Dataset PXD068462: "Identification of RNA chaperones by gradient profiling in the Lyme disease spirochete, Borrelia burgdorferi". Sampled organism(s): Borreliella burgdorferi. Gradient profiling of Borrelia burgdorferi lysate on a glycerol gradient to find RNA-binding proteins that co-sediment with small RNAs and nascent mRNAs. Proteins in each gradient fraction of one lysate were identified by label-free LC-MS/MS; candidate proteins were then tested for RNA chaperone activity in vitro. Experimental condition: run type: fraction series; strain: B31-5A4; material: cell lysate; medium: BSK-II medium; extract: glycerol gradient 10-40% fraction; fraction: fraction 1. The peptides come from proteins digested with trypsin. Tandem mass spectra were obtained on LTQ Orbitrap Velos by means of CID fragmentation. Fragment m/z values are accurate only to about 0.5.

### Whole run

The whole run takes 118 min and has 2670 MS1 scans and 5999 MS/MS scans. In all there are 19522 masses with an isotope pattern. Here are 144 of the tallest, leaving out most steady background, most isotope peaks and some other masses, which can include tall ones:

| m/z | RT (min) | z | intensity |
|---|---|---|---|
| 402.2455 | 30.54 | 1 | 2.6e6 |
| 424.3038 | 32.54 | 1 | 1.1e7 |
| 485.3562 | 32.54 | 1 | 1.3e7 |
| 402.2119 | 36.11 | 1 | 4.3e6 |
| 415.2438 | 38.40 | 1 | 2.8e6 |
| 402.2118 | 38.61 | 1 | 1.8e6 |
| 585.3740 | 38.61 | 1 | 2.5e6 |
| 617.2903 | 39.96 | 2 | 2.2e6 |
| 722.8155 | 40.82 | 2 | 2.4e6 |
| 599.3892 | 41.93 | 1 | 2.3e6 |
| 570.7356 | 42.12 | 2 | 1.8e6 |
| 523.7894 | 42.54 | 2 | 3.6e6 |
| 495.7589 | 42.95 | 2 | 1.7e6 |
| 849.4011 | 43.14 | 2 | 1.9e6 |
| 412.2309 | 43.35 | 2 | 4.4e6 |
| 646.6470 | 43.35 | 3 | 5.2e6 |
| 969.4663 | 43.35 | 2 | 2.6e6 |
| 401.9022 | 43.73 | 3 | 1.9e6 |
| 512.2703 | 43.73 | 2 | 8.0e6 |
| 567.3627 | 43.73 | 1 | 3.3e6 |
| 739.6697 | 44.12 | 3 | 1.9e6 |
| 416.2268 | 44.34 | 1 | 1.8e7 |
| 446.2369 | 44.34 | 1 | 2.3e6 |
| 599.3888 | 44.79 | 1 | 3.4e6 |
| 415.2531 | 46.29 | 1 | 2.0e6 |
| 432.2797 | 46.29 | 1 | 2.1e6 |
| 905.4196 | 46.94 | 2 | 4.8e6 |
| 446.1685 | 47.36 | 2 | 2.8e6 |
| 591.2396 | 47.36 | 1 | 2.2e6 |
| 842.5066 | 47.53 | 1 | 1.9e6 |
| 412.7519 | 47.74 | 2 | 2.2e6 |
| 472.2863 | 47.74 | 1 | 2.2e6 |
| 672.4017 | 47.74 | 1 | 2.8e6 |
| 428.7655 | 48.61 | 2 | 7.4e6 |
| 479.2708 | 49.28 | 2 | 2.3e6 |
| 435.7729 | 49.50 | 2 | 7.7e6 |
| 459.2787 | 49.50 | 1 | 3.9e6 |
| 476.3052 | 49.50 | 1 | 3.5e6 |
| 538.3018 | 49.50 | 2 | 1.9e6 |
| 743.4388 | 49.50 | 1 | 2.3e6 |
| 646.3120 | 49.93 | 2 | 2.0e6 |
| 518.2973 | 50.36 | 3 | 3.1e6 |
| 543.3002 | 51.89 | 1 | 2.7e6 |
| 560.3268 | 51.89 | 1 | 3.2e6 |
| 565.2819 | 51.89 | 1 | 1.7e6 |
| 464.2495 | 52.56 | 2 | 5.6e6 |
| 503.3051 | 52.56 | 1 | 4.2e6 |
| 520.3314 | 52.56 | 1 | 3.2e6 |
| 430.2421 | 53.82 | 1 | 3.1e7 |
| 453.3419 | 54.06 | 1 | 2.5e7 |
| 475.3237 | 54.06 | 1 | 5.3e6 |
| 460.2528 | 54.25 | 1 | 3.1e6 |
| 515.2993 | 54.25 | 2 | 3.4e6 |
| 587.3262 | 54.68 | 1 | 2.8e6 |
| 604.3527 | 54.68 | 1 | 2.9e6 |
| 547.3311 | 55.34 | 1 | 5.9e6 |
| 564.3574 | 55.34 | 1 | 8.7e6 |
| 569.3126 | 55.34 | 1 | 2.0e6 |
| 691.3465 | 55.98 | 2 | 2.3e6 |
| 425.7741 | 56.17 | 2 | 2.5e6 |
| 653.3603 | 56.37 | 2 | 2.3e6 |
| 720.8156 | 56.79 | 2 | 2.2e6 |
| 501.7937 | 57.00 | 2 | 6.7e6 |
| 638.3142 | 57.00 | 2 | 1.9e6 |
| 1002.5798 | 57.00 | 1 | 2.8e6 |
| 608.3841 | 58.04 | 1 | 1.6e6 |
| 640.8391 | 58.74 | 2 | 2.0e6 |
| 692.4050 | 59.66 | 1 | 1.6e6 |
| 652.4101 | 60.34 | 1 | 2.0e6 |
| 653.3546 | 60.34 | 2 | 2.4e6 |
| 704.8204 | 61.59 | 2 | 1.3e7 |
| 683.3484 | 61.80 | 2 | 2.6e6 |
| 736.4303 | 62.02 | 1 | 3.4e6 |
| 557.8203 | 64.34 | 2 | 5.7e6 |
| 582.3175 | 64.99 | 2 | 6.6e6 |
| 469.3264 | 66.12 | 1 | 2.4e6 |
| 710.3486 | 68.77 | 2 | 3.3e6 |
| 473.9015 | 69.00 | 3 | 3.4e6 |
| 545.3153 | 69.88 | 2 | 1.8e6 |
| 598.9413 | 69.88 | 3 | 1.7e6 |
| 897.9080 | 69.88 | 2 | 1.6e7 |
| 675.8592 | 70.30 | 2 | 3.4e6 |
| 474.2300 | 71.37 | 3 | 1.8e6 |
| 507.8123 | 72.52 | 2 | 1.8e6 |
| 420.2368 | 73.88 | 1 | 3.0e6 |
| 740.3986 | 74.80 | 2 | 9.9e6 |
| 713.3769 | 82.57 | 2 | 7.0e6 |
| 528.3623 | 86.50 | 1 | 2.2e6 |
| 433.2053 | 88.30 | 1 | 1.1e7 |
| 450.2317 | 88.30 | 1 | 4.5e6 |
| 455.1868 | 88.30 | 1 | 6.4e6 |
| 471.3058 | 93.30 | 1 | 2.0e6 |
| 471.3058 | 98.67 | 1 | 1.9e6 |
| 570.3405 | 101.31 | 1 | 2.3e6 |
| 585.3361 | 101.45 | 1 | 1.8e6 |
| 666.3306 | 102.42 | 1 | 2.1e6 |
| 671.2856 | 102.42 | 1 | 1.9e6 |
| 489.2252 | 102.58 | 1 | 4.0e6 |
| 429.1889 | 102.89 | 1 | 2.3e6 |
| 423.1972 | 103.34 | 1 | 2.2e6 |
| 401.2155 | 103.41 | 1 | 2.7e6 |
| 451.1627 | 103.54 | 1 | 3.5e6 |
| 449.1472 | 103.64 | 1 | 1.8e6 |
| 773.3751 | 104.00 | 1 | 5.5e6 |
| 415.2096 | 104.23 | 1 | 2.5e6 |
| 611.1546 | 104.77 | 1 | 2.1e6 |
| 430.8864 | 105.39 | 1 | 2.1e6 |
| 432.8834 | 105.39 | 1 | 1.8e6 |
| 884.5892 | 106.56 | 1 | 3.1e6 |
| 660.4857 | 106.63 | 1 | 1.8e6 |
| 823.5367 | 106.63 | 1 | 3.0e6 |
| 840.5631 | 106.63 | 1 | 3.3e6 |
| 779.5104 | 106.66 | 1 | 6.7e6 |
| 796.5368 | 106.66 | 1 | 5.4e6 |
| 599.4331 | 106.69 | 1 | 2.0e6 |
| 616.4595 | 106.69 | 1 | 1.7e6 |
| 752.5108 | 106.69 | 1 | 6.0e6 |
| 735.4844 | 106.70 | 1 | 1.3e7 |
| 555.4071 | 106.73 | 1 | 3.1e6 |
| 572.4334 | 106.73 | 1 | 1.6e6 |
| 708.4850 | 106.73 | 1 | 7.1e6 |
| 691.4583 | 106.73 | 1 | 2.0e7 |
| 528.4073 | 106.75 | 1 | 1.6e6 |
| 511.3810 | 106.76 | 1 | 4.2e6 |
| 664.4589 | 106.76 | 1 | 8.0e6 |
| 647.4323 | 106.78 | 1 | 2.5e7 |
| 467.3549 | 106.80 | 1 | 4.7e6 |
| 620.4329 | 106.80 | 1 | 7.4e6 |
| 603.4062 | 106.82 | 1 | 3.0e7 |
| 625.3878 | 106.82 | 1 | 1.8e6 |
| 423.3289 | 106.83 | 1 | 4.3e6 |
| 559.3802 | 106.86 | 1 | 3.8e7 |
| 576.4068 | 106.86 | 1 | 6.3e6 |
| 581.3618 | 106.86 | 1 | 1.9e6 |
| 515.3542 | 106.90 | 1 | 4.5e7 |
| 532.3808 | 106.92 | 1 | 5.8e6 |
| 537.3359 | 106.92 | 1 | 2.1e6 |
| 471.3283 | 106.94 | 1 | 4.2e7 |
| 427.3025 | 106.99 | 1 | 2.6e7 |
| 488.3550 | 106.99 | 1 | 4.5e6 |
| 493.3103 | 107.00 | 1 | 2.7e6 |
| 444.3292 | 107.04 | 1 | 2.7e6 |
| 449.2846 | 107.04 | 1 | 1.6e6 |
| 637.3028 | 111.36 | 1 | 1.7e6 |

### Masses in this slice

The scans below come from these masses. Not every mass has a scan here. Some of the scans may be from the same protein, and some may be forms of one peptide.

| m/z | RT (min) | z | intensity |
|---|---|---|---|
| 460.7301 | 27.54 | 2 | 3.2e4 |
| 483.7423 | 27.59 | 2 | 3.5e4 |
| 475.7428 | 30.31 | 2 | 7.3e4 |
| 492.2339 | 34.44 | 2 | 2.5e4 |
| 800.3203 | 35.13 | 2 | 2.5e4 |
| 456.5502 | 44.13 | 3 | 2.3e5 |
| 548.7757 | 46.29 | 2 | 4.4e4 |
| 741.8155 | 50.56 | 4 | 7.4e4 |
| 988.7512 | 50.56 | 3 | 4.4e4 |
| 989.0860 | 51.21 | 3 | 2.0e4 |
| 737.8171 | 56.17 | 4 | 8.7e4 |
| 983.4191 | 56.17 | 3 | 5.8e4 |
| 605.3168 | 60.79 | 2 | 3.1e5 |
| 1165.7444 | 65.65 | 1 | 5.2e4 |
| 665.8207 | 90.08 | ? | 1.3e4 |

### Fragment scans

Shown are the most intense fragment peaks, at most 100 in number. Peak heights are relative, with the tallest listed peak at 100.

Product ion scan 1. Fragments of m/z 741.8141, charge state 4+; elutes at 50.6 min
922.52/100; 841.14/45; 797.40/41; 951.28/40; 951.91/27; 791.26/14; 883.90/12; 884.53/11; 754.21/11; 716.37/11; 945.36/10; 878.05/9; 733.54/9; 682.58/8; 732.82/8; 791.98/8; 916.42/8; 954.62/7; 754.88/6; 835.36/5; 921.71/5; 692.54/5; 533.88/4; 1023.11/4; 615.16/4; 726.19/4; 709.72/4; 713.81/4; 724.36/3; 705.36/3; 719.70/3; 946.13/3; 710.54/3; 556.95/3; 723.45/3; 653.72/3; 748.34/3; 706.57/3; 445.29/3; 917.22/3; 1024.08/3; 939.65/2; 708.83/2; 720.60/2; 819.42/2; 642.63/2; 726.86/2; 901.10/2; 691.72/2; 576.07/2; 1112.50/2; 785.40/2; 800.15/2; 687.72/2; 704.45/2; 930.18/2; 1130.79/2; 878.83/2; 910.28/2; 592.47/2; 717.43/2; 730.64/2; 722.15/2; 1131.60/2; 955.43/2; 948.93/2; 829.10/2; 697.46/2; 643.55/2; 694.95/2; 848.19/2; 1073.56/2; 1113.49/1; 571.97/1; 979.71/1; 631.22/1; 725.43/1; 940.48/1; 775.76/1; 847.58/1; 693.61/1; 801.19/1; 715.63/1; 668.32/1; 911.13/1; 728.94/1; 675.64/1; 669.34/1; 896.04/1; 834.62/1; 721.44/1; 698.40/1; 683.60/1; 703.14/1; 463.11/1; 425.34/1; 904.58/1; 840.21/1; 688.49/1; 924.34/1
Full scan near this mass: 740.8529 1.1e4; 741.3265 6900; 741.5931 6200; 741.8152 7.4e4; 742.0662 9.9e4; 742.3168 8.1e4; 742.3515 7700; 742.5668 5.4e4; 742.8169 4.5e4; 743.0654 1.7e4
Fragment ions:
| m/z | ion |
|---|---|
| 445.29 | b4 |
| 682.58 | y18+++ |
| 705.36 | b6 |
| 716.37 | y19+++ |
| 754.21 | y20+++ |
| 797.40 | y21+++ |
| 819.42 | b7 |
| 841.14 | b15++ |
| 878.05 | y23-H2O+++ or y23-NH3+++ |
| 883.90 | y23+++ |
| 884.53 | y7 |
| 951.28 | y25+++ |
| 1023.11 | y18++ |
| 1112.50 | y9 |
| 1113.49 | y9 isotope |
Best hit: ISDEMENTSDEDSKVTAPMTDKDM[Oxidation]MK
Estimated probability: 50%
Runners-up: ISDEMENTSDEDSKVTAPMTDKDMM[Oxidation]K (45%)

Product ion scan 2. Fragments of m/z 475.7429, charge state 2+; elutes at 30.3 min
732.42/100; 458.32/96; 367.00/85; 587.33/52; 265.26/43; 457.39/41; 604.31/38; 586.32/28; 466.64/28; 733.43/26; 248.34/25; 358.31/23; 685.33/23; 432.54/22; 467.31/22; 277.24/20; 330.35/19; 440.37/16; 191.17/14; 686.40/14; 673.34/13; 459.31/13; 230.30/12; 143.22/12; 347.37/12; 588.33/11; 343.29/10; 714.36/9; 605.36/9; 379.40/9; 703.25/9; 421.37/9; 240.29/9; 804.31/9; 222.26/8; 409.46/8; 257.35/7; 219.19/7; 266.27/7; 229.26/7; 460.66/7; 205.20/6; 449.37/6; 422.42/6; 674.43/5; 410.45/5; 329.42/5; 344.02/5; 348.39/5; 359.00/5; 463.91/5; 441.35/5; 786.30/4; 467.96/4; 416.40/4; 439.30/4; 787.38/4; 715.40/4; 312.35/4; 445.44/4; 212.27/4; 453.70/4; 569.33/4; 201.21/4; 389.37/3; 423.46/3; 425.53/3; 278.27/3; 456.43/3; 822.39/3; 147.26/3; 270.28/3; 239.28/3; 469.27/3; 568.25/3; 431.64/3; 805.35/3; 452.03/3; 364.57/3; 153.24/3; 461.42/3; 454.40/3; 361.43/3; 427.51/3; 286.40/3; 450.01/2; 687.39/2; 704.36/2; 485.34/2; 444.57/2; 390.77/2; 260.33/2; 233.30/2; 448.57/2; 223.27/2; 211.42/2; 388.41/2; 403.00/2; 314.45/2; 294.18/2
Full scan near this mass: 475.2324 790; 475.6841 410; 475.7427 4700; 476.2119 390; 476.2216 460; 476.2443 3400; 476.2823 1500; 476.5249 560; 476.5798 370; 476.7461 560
Fragment ions:
| m/z | ion |
|---|---|
| 147.26 | y1 |
| 191.17 | a2 |
| 201.21 | b2-H2O |
| 219.19 | b2 |
| 248.34 | y2 |
| 330.35 | b3-NH3 |
| 347.37 | b3 |
| 367.00 | y6++ |
| 379.40 | y3 |
| 432.54 | y7++ |
| 457.39 | b4-H2O |
| 458.32 | b4-NH3 or y4-H2O |
| 466.64 | precursor-H2O++ |
| 586.32 | y5-H2O |
| 604.31 | y5 |
| 605.36 | y5 isotope |
| 685.33 | b6-H2O |
| 703.25 | b6 |
| 704.36 | b6 isotope |
| 732.42 | y6 |
| 733.43 | y6 isotope |
| 804.31 | b7 |
| 805.35 | b7 isotope |
Best hit: SMKQPMTK
Estimated probability: 98%
Runners-up: none

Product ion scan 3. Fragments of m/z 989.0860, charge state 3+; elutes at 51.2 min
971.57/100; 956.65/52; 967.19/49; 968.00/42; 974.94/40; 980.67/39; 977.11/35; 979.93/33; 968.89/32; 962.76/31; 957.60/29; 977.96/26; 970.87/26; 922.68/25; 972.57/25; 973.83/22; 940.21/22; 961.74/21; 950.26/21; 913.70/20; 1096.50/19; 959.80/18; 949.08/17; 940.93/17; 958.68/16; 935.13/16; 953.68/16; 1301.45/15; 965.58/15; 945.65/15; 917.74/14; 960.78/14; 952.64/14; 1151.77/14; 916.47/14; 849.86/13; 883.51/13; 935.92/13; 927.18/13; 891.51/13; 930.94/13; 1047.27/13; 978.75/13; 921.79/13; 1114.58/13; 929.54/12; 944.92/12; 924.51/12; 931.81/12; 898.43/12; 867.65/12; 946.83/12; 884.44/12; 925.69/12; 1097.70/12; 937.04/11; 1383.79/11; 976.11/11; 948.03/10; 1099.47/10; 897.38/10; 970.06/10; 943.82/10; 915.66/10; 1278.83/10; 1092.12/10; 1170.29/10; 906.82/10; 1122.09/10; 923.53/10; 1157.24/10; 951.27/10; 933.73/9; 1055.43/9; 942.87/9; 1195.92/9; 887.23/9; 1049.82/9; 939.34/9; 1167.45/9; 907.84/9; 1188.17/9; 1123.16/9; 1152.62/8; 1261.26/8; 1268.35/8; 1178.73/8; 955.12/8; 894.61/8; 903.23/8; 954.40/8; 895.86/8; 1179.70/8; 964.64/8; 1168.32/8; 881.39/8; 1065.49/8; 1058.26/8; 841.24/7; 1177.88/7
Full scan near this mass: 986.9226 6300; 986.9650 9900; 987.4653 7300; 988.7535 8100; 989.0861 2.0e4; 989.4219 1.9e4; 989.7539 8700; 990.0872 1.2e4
Fragment ions:
| m/z | ion |
|---|---|
| 935.13 | b17++ |
| 971.57 | y17++ |
| 1065.49 | y19++ |
| 1096.50 | y9 |
| 1097.70 | y9 isotope |
| 1099.47 | b20++ |
| 1167.45 | y10 |
| 1168.32 | y10 isotope |
Best hit: ISDEM[Oxidation]ENTSDEDSKVTAPMTDKDMMK picked at isotope +1
Estimated probability: 65%
Runners-up: ISDEM[Oxidation]EN[Deamidated]TSDEDSKVTAPMTDKDMMK (25%)

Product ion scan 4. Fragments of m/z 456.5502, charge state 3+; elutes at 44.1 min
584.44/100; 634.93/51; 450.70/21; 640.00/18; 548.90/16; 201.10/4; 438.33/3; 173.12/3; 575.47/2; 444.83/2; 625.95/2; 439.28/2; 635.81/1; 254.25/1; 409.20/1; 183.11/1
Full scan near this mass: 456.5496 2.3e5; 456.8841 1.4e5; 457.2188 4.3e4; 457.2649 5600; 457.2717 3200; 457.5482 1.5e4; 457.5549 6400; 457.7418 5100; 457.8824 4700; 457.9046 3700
Fragment ions:
| m/z | ion |
|---|---|
| 173.12 | a2 |
| 201.10 | b2 |
| 409.20 | y3 |
| 450.70 | precursor-H2O+++ |
| 548.90 | y9++ |
| 575.47 | y10-H2O++ |
| 584.44 | y10++ |
| 634.93 | y11++ |
Best hit: VTAPMTDKDMMK
Estimated probability: 90%
Runners-up: none

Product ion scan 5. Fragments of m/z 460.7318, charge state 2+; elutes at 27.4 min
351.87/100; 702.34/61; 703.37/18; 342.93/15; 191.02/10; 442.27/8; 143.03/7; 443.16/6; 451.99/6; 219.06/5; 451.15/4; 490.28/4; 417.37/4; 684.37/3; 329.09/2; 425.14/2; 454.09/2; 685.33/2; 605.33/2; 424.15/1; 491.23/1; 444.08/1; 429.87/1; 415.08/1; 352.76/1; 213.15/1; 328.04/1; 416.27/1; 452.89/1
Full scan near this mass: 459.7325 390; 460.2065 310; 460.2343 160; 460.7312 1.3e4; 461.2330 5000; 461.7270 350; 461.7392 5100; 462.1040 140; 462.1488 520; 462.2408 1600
Fragment ions:
| m/z | ion |
|---|---|
| 191.02 | a2 |
| 219.06 | b2 |
| 342.93 | y6-H2O++ |
| 351.87 | y6++ |
| 417.37 | y7++ |
| 490.28 | y4 |
| 491.23 | y4 isotope |
| 684.37 | y6-H2O |
| 702.34 | y6 |
| 703.37 | y6 isotope |
Best hit: SMPDKNTK
Estimated probability: 75%
Runners-up: none

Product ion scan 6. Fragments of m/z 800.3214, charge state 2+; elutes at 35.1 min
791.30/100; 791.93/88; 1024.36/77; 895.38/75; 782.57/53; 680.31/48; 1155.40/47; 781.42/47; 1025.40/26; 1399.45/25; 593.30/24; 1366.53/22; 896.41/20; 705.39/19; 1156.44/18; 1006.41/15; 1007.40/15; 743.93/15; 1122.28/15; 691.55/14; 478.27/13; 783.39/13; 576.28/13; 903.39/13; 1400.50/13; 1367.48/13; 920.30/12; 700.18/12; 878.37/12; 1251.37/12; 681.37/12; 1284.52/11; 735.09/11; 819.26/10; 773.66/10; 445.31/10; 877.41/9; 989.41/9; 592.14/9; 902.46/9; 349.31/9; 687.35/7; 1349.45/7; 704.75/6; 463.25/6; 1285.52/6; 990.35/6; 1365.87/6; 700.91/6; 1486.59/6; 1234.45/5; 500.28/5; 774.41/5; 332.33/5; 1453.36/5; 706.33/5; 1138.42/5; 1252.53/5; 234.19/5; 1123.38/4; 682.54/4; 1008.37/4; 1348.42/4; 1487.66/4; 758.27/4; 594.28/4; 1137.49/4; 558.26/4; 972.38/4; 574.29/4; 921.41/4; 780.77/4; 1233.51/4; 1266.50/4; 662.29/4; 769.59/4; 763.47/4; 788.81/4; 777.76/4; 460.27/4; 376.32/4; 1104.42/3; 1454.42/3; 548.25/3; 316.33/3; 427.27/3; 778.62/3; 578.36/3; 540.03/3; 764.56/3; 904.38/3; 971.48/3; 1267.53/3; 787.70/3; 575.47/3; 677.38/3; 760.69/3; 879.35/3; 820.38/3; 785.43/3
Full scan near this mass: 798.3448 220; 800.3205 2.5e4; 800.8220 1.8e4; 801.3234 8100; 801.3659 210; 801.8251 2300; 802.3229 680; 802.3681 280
Fragment ions:
| m/z | ion |
|---|---|
| 234.19 | y2 |
| 316.33 | b3 |
| 349.31 | y3 |
| 427.27 | b4-H2O |
| 445.31 | b4 |
| 460.27 | y4-H2O |
| 478.27 | y4 |
| 548.25 | a5 |
| 558.26 | b5-H2O |
| 576.28 | b5 |
| 578.36 | y10++ |
| 593.30 | y5 |
| 594.28 | y5 isotope |
| 662.29 | y6-H2O |
| 677.38 | a6 |
| 680.31 | y6 |
| 681.37 | y6 isotope |
| 687.35 | b6-H2O |
| 705.39 | b6 |
| 706.33 | b6 isotope |
| 743.93 | y13++ |
| 781.42 | y7 |
| 791.30 | precursor-H2O++ |
| 819.26 | b7 |
| 820.38 | b7 isotope |
| 877.41 | y8-H2O |
| 878.37 | y8-NH3 |
| 879.35 | y8-NH3 isotope |
| 895.38 | y8 |
| 896.41 | y8 isotope |
| 902.46 | b8-H2O |
| 903.39 | b8-NH3 |
| 904.38 | b8-NH3 isotope |
| 920.30 | b8 |
| 921.41 | b8 isotope |
| 989.41 | b9-H2O |
| 1006.41 | y9-H2O |
| 1024.36 | y9 |
| 1025.40 | y9 isotope |
| 1104.42 | b10-H2O |
| 1137.49 | y10-H2O |
| 1138.42 | y10-NH3 |
| 1155.40 | y10 |
| 1156.44 | y10 isotope |
| 1233.51 | b11-H2O |
| 1234.45 | b11-NH3 |
| 1251.37 | b11 |
| 1252.53 | b11 isotope |
| 1266.50 | y11-H2O |
| 1284.52 | y11 |
| 1285.52 | y11 isotope |
| 1348.42 | b12-H2O |
| 1349.45 | b12-NH3 |
| 1366.53 | b12 |
| 1367.48 | b12 isotope |
| 1399.45 | y12 |
| 1400.50 | y12 isotope |
| 1486.59 | y13 |
| 1487.66 | y13 isotope |
Best hit: ISDEMENTSDEDSK
Estimated probability: 99%
Runners-up: none

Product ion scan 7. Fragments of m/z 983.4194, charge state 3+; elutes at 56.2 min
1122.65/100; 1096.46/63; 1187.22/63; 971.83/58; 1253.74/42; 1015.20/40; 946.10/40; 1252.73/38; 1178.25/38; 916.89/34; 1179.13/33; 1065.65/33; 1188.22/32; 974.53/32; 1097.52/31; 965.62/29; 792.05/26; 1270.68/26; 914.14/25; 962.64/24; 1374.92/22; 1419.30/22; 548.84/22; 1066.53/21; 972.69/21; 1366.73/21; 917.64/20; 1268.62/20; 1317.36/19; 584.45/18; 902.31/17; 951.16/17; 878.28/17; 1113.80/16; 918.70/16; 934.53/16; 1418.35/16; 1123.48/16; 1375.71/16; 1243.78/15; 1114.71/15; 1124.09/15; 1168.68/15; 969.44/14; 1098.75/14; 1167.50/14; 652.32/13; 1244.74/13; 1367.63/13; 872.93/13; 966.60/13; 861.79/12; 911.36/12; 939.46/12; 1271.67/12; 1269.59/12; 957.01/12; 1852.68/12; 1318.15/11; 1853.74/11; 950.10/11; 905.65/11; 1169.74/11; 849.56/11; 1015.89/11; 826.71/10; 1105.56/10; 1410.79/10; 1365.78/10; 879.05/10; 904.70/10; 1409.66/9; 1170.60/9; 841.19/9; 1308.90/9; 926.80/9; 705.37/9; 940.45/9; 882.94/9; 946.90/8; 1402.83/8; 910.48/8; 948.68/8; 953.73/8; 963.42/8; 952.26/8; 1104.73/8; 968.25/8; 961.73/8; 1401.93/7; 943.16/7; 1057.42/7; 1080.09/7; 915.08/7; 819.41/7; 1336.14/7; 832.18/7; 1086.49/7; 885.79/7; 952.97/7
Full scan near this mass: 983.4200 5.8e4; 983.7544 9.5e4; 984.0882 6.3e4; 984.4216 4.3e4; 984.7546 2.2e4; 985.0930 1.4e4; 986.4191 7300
Against scan 6, the neutral mass is about 1348.61 Da heavier. Recurring here: scan 6's b6 and b7. Moved by the same mass, divided by the ion's charge: scan 6's y10++ to 1252.73 (y22++ here), y13++ to 1418.35 (y25++ here).
Fragment ions:
| m/z | ion |
|---|---|
| 548.84 | y9++ |
| 584.45 | y10++ |
| 652.32 | y5 |
| 705.37 | b6 |
| 792.05 | y14++ or y21+++ |
| 819.41 | b7 |
| 849.56 | y15++ |
| 902.31 | b8-H2O |
| 914.14 | y16++ |
| 916.89 | y24+++ |
| 926.80 | b17++ |
| 946.10 | y25+++ |
| 971.83 | y17++ |
| 1015.20 | y18++ |
| 1065.65 | y19++ |
| 1096.46 | y9 |
| 1097.52 | y9 isotope |
| 1122.65 | y20++ |
| 1167.50 | y10 |
| 1178.25 | y21-H2O++ |
| 1187.22 | y21++ |
| 1252.73 | y22++ |
| 1268.62 | y11 |
| 1269.59 | y11 isotope |
| 1270.68 | b23++ |
| 1317.36 | y23++ |
| 1336.14 | b24++ |
| 1374.92 | y24++ |
| 1401.93 | b25++ |
| 1418.35 | y25++ |
| 1852.68 | b17 |
| 1853.74 | b17 isotope |
Best hit: ISDEMENTSDEDSKVTAPMTDKDMMK
Estimated probability: 99%
Runners-up: none

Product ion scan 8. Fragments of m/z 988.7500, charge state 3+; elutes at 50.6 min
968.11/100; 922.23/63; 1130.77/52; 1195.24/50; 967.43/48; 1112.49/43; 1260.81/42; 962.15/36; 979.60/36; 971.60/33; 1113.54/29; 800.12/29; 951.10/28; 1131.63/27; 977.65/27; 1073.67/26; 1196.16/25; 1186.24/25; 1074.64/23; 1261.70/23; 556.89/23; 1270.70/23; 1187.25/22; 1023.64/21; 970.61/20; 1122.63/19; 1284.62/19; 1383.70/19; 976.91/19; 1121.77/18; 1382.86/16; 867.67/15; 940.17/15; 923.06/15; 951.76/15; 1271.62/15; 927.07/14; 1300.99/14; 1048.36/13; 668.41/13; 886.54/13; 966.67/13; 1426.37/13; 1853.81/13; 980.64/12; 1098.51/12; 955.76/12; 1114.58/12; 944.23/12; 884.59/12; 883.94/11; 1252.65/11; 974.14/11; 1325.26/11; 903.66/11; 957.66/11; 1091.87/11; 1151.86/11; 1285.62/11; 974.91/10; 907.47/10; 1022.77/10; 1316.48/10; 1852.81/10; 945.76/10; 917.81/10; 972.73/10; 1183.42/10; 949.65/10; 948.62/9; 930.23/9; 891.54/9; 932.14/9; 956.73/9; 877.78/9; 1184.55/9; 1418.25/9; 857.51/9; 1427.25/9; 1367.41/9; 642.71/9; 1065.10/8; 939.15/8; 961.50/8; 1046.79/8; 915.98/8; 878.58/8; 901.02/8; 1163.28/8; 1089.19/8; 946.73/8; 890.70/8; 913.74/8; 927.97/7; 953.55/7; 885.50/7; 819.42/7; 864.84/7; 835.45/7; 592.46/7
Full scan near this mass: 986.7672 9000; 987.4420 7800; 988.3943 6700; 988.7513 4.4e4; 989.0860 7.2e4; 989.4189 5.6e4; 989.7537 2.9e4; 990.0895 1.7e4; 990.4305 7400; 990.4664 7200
Fragment ions:
| m/z | ion |
|---|---|
| 556.89 | y9++ |
| 592.46 | y10++ |
| 668.41 | y5 |
| 800.12 | y14++ |
| 819.42 | b7 |
| 857.51 | y15++ |
| 891.54 | b16++ |
| 913.74 | y16-NH3++ |
| 922.23 | y16++ or y24+++ |
| 927.07 | b17++ |
| 979.60 | y17++ |
| 1073.67 | y19++ |
| 1112.49 | y9 |
| 1113.54 | y9 isotope |
| 1130.77 | y20++ |
| 1183.42 | y10 |
| 1184.55 | y10 isotope |
| 1195.24 | y21++ |
| 1260.81 | y22++ |
| 1270.70 | b23++ |
| 1284.62 | y11 |
| 1285.62 | y11 isotope |
| 1325.26 | y23++ |
| 1382.86 | y24++ |
| 1383.70 | y12 |
| 1426.37 | y25++ |
| 1852.81 | b17 |
| 1853.81 | b17 isotope |
Best hit: ISDEMENTSDEDSKVTAPMTDKDMM[Oxidation]K
Estimated probability: 50%
Runners-up: ISDEMENTSDEDSKVTAPMTDKDM[Oxidation]MK (45%)

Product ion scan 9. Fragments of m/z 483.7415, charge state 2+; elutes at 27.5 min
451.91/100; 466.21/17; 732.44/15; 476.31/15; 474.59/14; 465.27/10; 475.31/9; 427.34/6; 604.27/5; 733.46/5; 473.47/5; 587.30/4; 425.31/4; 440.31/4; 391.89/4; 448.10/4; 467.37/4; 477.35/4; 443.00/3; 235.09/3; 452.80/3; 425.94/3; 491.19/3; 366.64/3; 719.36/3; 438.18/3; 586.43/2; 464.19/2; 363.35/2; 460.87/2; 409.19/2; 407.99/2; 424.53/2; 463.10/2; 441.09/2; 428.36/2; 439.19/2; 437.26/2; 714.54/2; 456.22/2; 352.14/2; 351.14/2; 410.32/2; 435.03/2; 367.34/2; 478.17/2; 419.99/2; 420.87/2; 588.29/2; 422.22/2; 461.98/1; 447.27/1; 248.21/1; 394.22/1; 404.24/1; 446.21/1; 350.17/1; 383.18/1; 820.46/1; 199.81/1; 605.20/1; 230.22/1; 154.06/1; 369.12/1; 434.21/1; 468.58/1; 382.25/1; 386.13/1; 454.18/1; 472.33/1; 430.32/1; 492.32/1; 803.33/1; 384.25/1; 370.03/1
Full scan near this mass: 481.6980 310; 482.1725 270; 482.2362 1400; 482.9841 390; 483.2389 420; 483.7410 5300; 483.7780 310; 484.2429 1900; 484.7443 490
Relative to scan 2, this peptide measures about 16.00 Da heavier. Shared peaks include scan 2's y5 and y6. Shifted by that mass, divided by the ion's charge: that scan's b2 to 235.09, b6 to 719.36, y7++ to 440.31.
Fragment ions:
| m/z | ion |
|---|---|
| 235.09 | b2 |
| 440.31 | y7++ |
| 474.59 | precursor-H2O++ |
| 476.31 | y4 |
| 477.35 | y4 isotope |
| 491.19 | b4 |
| 492.32 | b4 isotope |
| 586.43 | y5-H2O |
| 587.30 | y5-NH3 |
| 604.27 | y5 |
| 605.20 | y5 isotope |
| 719.36 | b6 |
| 732.44 | y6 |
| 733.46 | y6 isotope |
Best hit: SM[Oxidation]KQPMTK
Estimated probability: 99%
Runners-up: none

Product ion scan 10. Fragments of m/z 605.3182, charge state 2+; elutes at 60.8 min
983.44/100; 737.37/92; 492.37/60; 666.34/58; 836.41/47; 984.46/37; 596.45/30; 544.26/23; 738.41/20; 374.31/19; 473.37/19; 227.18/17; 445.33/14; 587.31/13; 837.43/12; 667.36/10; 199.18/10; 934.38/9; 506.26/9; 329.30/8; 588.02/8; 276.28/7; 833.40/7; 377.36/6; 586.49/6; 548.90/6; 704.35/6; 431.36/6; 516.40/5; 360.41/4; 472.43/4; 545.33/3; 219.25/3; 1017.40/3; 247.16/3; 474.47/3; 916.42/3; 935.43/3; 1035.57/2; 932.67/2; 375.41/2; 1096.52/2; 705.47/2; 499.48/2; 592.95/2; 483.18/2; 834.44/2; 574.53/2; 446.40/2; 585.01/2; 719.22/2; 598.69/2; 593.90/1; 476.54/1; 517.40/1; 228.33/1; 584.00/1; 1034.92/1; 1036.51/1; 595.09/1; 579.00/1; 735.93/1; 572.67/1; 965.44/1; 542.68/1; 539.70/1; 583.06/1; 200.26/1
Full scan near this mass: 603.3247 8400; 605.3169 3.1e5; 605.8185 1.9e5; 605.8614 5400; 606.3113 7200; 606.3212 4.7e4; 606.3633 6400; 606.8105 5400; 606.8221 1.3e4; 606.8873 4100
Fragment ions:
| m/z | ion |
|---|---|
| 199.18 | a2 |
| 227.18 | b2 |
| 276.28 | y2 |
| 374.31 | b3 |
| 375.41 | b3 isotope |
| 377.36 | y3 |
| 445.33 | a4 |
| 473.37 | b4 |
| 474.47 | b4 isotope |
| 492.37 | y8++ |
| 506.26 | y4 |
| 516.40 | a5 |
| 544.26 | b5 |
| 545.33 | b5 isotope |
| 548.90 | y9++ |
| 596.45 | precursor-H2O++ |
| 666.34 | y5 |
| 667.36 | y5 isotope |
| 704.35 | b6 |
| 705.47 | b6 isotope |
| 737.37 | y6 |
| 738.41 | y6 isotope |
| 833.40 | b7 |
| 834.44 | b7 isotope |
| 836.41 | y7 |
| 837.43 | y7 isotope |
| 916.42 | b8-H2O |
| 934.38 | b8 |
| 935.43 | b8 isotope |
| 983.44 | y8 |
| 984.46 | y8 isotope |
| 1017.40 | b9-H2O |
| 1035.57 | b9 |
| 1036.51 | b9 isotope |
| 1096.52 | y9 |
Best hit: ILFVAC[Carbamidomethyl]ETTR
Estimated probability: 99%
Runners-up: none

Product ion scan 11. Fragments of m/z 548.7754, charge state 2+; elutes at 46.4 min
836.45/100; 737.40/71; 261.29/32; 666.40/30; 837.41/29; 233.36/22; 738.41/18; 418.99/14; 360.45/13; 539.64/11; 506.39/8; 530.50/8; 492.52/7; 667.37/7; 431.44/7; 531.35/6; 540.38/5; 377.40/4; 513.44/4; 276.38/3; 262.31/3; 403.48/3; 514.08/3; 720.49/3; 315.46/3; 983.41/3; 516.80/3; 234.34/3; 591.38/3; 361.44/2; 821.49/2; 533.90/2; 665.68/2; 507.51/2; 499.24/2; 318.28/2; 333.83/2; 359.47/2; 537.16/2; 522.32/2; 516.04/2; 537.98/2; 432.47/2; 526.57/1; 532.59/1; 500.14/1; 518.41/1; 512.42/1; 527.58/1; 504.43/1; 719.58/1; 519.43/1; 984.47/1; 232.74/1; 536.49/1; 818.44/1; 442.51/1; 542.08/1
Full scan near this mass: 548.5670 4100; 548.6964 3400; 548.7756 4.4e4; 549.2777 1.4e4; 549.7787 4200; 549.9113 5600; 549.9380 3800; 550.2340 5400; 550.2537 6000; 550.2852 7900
Against scan 10, the neutral mass is about 113.09 Da lighter. Shared peaks include that scan's y2, y3, y4, y5, y6, y7 and y8++. Shifted by that mass: scan 10's b3 to 261.29 (b2 here), b4 to 360.45 (b3 here), b5 to 431.44 (b4 here), b6 to 591.38 (b5 here), b7 to 720.49 (b6 here).
Fragment ions:
| m/z | ion |
|---|---|
| 233.36 | a2 |
| 261.29 | b2 |
| 276.38 | y2 |
| 360.45 | b3 |
| 361.44 | b3 isotope |
| 377.40 | y3 |
| 403.48 | a4 |
| 418.99 | y7++ |
| 431.44 | b4 |
| 432.47 | b4 isotope |
| 492.52 | y8++ |
| 506.39 | y4 |
| 507.51 | y4 isotope |
| 539.64 | precursor-H2O++ |
| 591.38 | b5 |
| 666.40 | y5 |
| 667.37 | y5 isotope |
| 720.49 | b6 |
| 737.40 | y6 |
| 738.41 | y6 isotope |
| 821.49 | b7 |
| 836.45 | y7 |
| 837.41 | y7 isotope |
Best hit: LFVAC[Carbamidomethyl]ETTR
Estimated probability: 99%
Runners-up: none

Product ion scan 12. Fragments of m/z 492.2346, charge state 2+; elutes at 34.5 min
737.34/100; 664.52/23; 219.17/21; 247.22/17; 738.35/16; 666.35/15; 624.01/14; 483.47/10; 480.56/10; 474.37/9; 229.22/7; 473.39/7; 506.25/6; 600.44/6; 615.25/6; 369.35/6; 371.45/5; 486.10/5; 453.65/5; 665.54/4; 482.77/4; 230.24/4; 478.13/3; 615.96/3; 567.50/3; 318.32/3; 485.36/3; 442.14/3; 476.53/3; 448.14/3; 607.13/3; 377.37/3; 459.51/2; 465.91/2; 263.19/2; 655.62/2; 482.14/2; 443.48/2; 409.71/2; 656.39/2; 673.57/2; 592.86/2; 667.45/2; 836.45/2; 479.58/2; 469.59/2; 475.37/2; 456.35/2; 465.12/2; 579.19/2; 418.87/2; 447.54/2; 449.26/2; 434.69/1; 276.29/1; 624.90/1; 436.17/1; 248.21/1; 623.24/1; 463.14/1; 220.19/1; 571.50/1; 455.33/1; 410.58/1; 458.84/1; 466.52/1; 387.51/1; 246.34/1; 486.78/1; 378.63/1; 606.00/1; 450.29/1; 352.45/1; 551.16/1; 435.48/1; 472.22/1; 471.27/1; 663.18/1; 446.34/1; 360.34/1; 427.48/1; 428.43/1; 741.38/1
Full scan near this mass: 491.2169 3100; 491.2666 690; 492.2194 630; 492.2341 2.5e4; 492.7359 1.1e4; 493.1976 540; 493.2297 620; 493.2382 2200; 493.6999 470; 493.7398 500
Compared with scan 11, the neutral mass is about 113.08 Da lighter. The peaks in common include scan 11's y3, y4, y5 and y6. Shifted by that mass: scan 11's b3 to 247.22 (b2 here), b4 to 318.32 (b3 here), b5 to 478.13 (b4 here), b6 to 607.13 (b5 here).
Fragment ions:
| m/z | ion |
|---|---|
| 219.17 | a2 |
| 229.22 | b2-H2O |
| 247.22 | b2 |
| 318.32 | b3 |
| 377.37 | y3 |
| 478.13 | b4 |
| 483.47 | precursor-H2O++ |
| 506.25 | y4 |
| 607.13 | b5 |
| 666.35 | y5 |
| 667.45 | y5 isotope |
| 737.34 | y6 |
| 738.35 | y6 isotope |
Best hit: FVAC[Carbamidomethyl]ETTR
Estimated probability: 99%
Runners-up: none

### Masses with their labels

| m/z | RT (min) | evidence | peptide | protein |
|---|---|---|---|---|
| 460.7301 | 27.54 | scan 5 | SMPDKNTK (uncertain) | 6.6 kDa lipoprotein (Q57472), if the peptide is right |
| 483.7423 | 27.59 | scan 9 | SM[Oxidation]KQPMTK | 6.6 kDa lipoprotein (Q57472) |
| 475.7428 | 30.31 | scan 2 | SMKQPMTK | 6.6 kDa lipoprotein (Q57472) |
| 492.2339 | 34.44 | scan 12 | FVAC[Carbamidomethyl]ETTR | 6.6 kDa lipoprotein (Q57472) |
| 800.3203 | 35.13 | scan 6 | ISDEMENTSDEDSK | 6.6 kDa lipoprotein (Q57472) |
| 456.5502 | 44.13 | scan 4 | VTAPMTDKDMMK | 6.6 kDa lipoprotein (Q57472) |
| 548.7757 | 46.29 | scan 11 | LFVAC[Carbamidomethyl]ETTR | 6.6 kDa lipoprotein (Q57472) |
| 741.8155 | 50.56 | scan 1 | ISDEMENTSDEDSKVTAPMTDKDM[Oxidation]MK (site uncertain) | 6.6 kDa lipoprotein (Q57472) |
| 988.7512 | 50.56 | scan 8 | ISDEMENTSDEDSKVTAPMTDKDMM[Oxidation]K (site uncertain) | 6.6 kDa lipoprotein (Q57472) |
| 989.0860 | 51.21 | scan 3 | ISDEM[Oxidation]ENTSDEDSKVTAPMTDKDMMK picked at isotope +1 (uncertain) | 6.6 kDa lipoprotein (Q57472) |
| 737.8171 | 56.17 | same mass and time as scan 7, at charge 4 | ISDEMENTSDEDSKVTAPMTDKDMMK | 6.6 kDa lipoprotein (Q57472) |
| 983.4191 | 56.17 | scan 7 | ISDEMENTSDEDSKVTAPMTDKDMMK | 6.6 kDa lipoprotein (Q57472) |
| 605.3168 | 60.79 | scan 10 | ILFVAC[Carbamidomethyl]ETTR | 6.6 kDa lipoprotein (Q57472) |
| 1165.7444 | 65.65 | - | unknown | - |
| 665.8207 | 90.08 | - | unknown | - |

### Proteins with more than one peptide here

- Scans 1, 2, 3, 4, 6, 7, 8, 9, 10, 11 and 12: 7 peptides of 6.6 kDa lipoprotein (Q57472). These scans cover residues 13-48 and 57-64 of its 68 residues. Scan 5 may belong here too.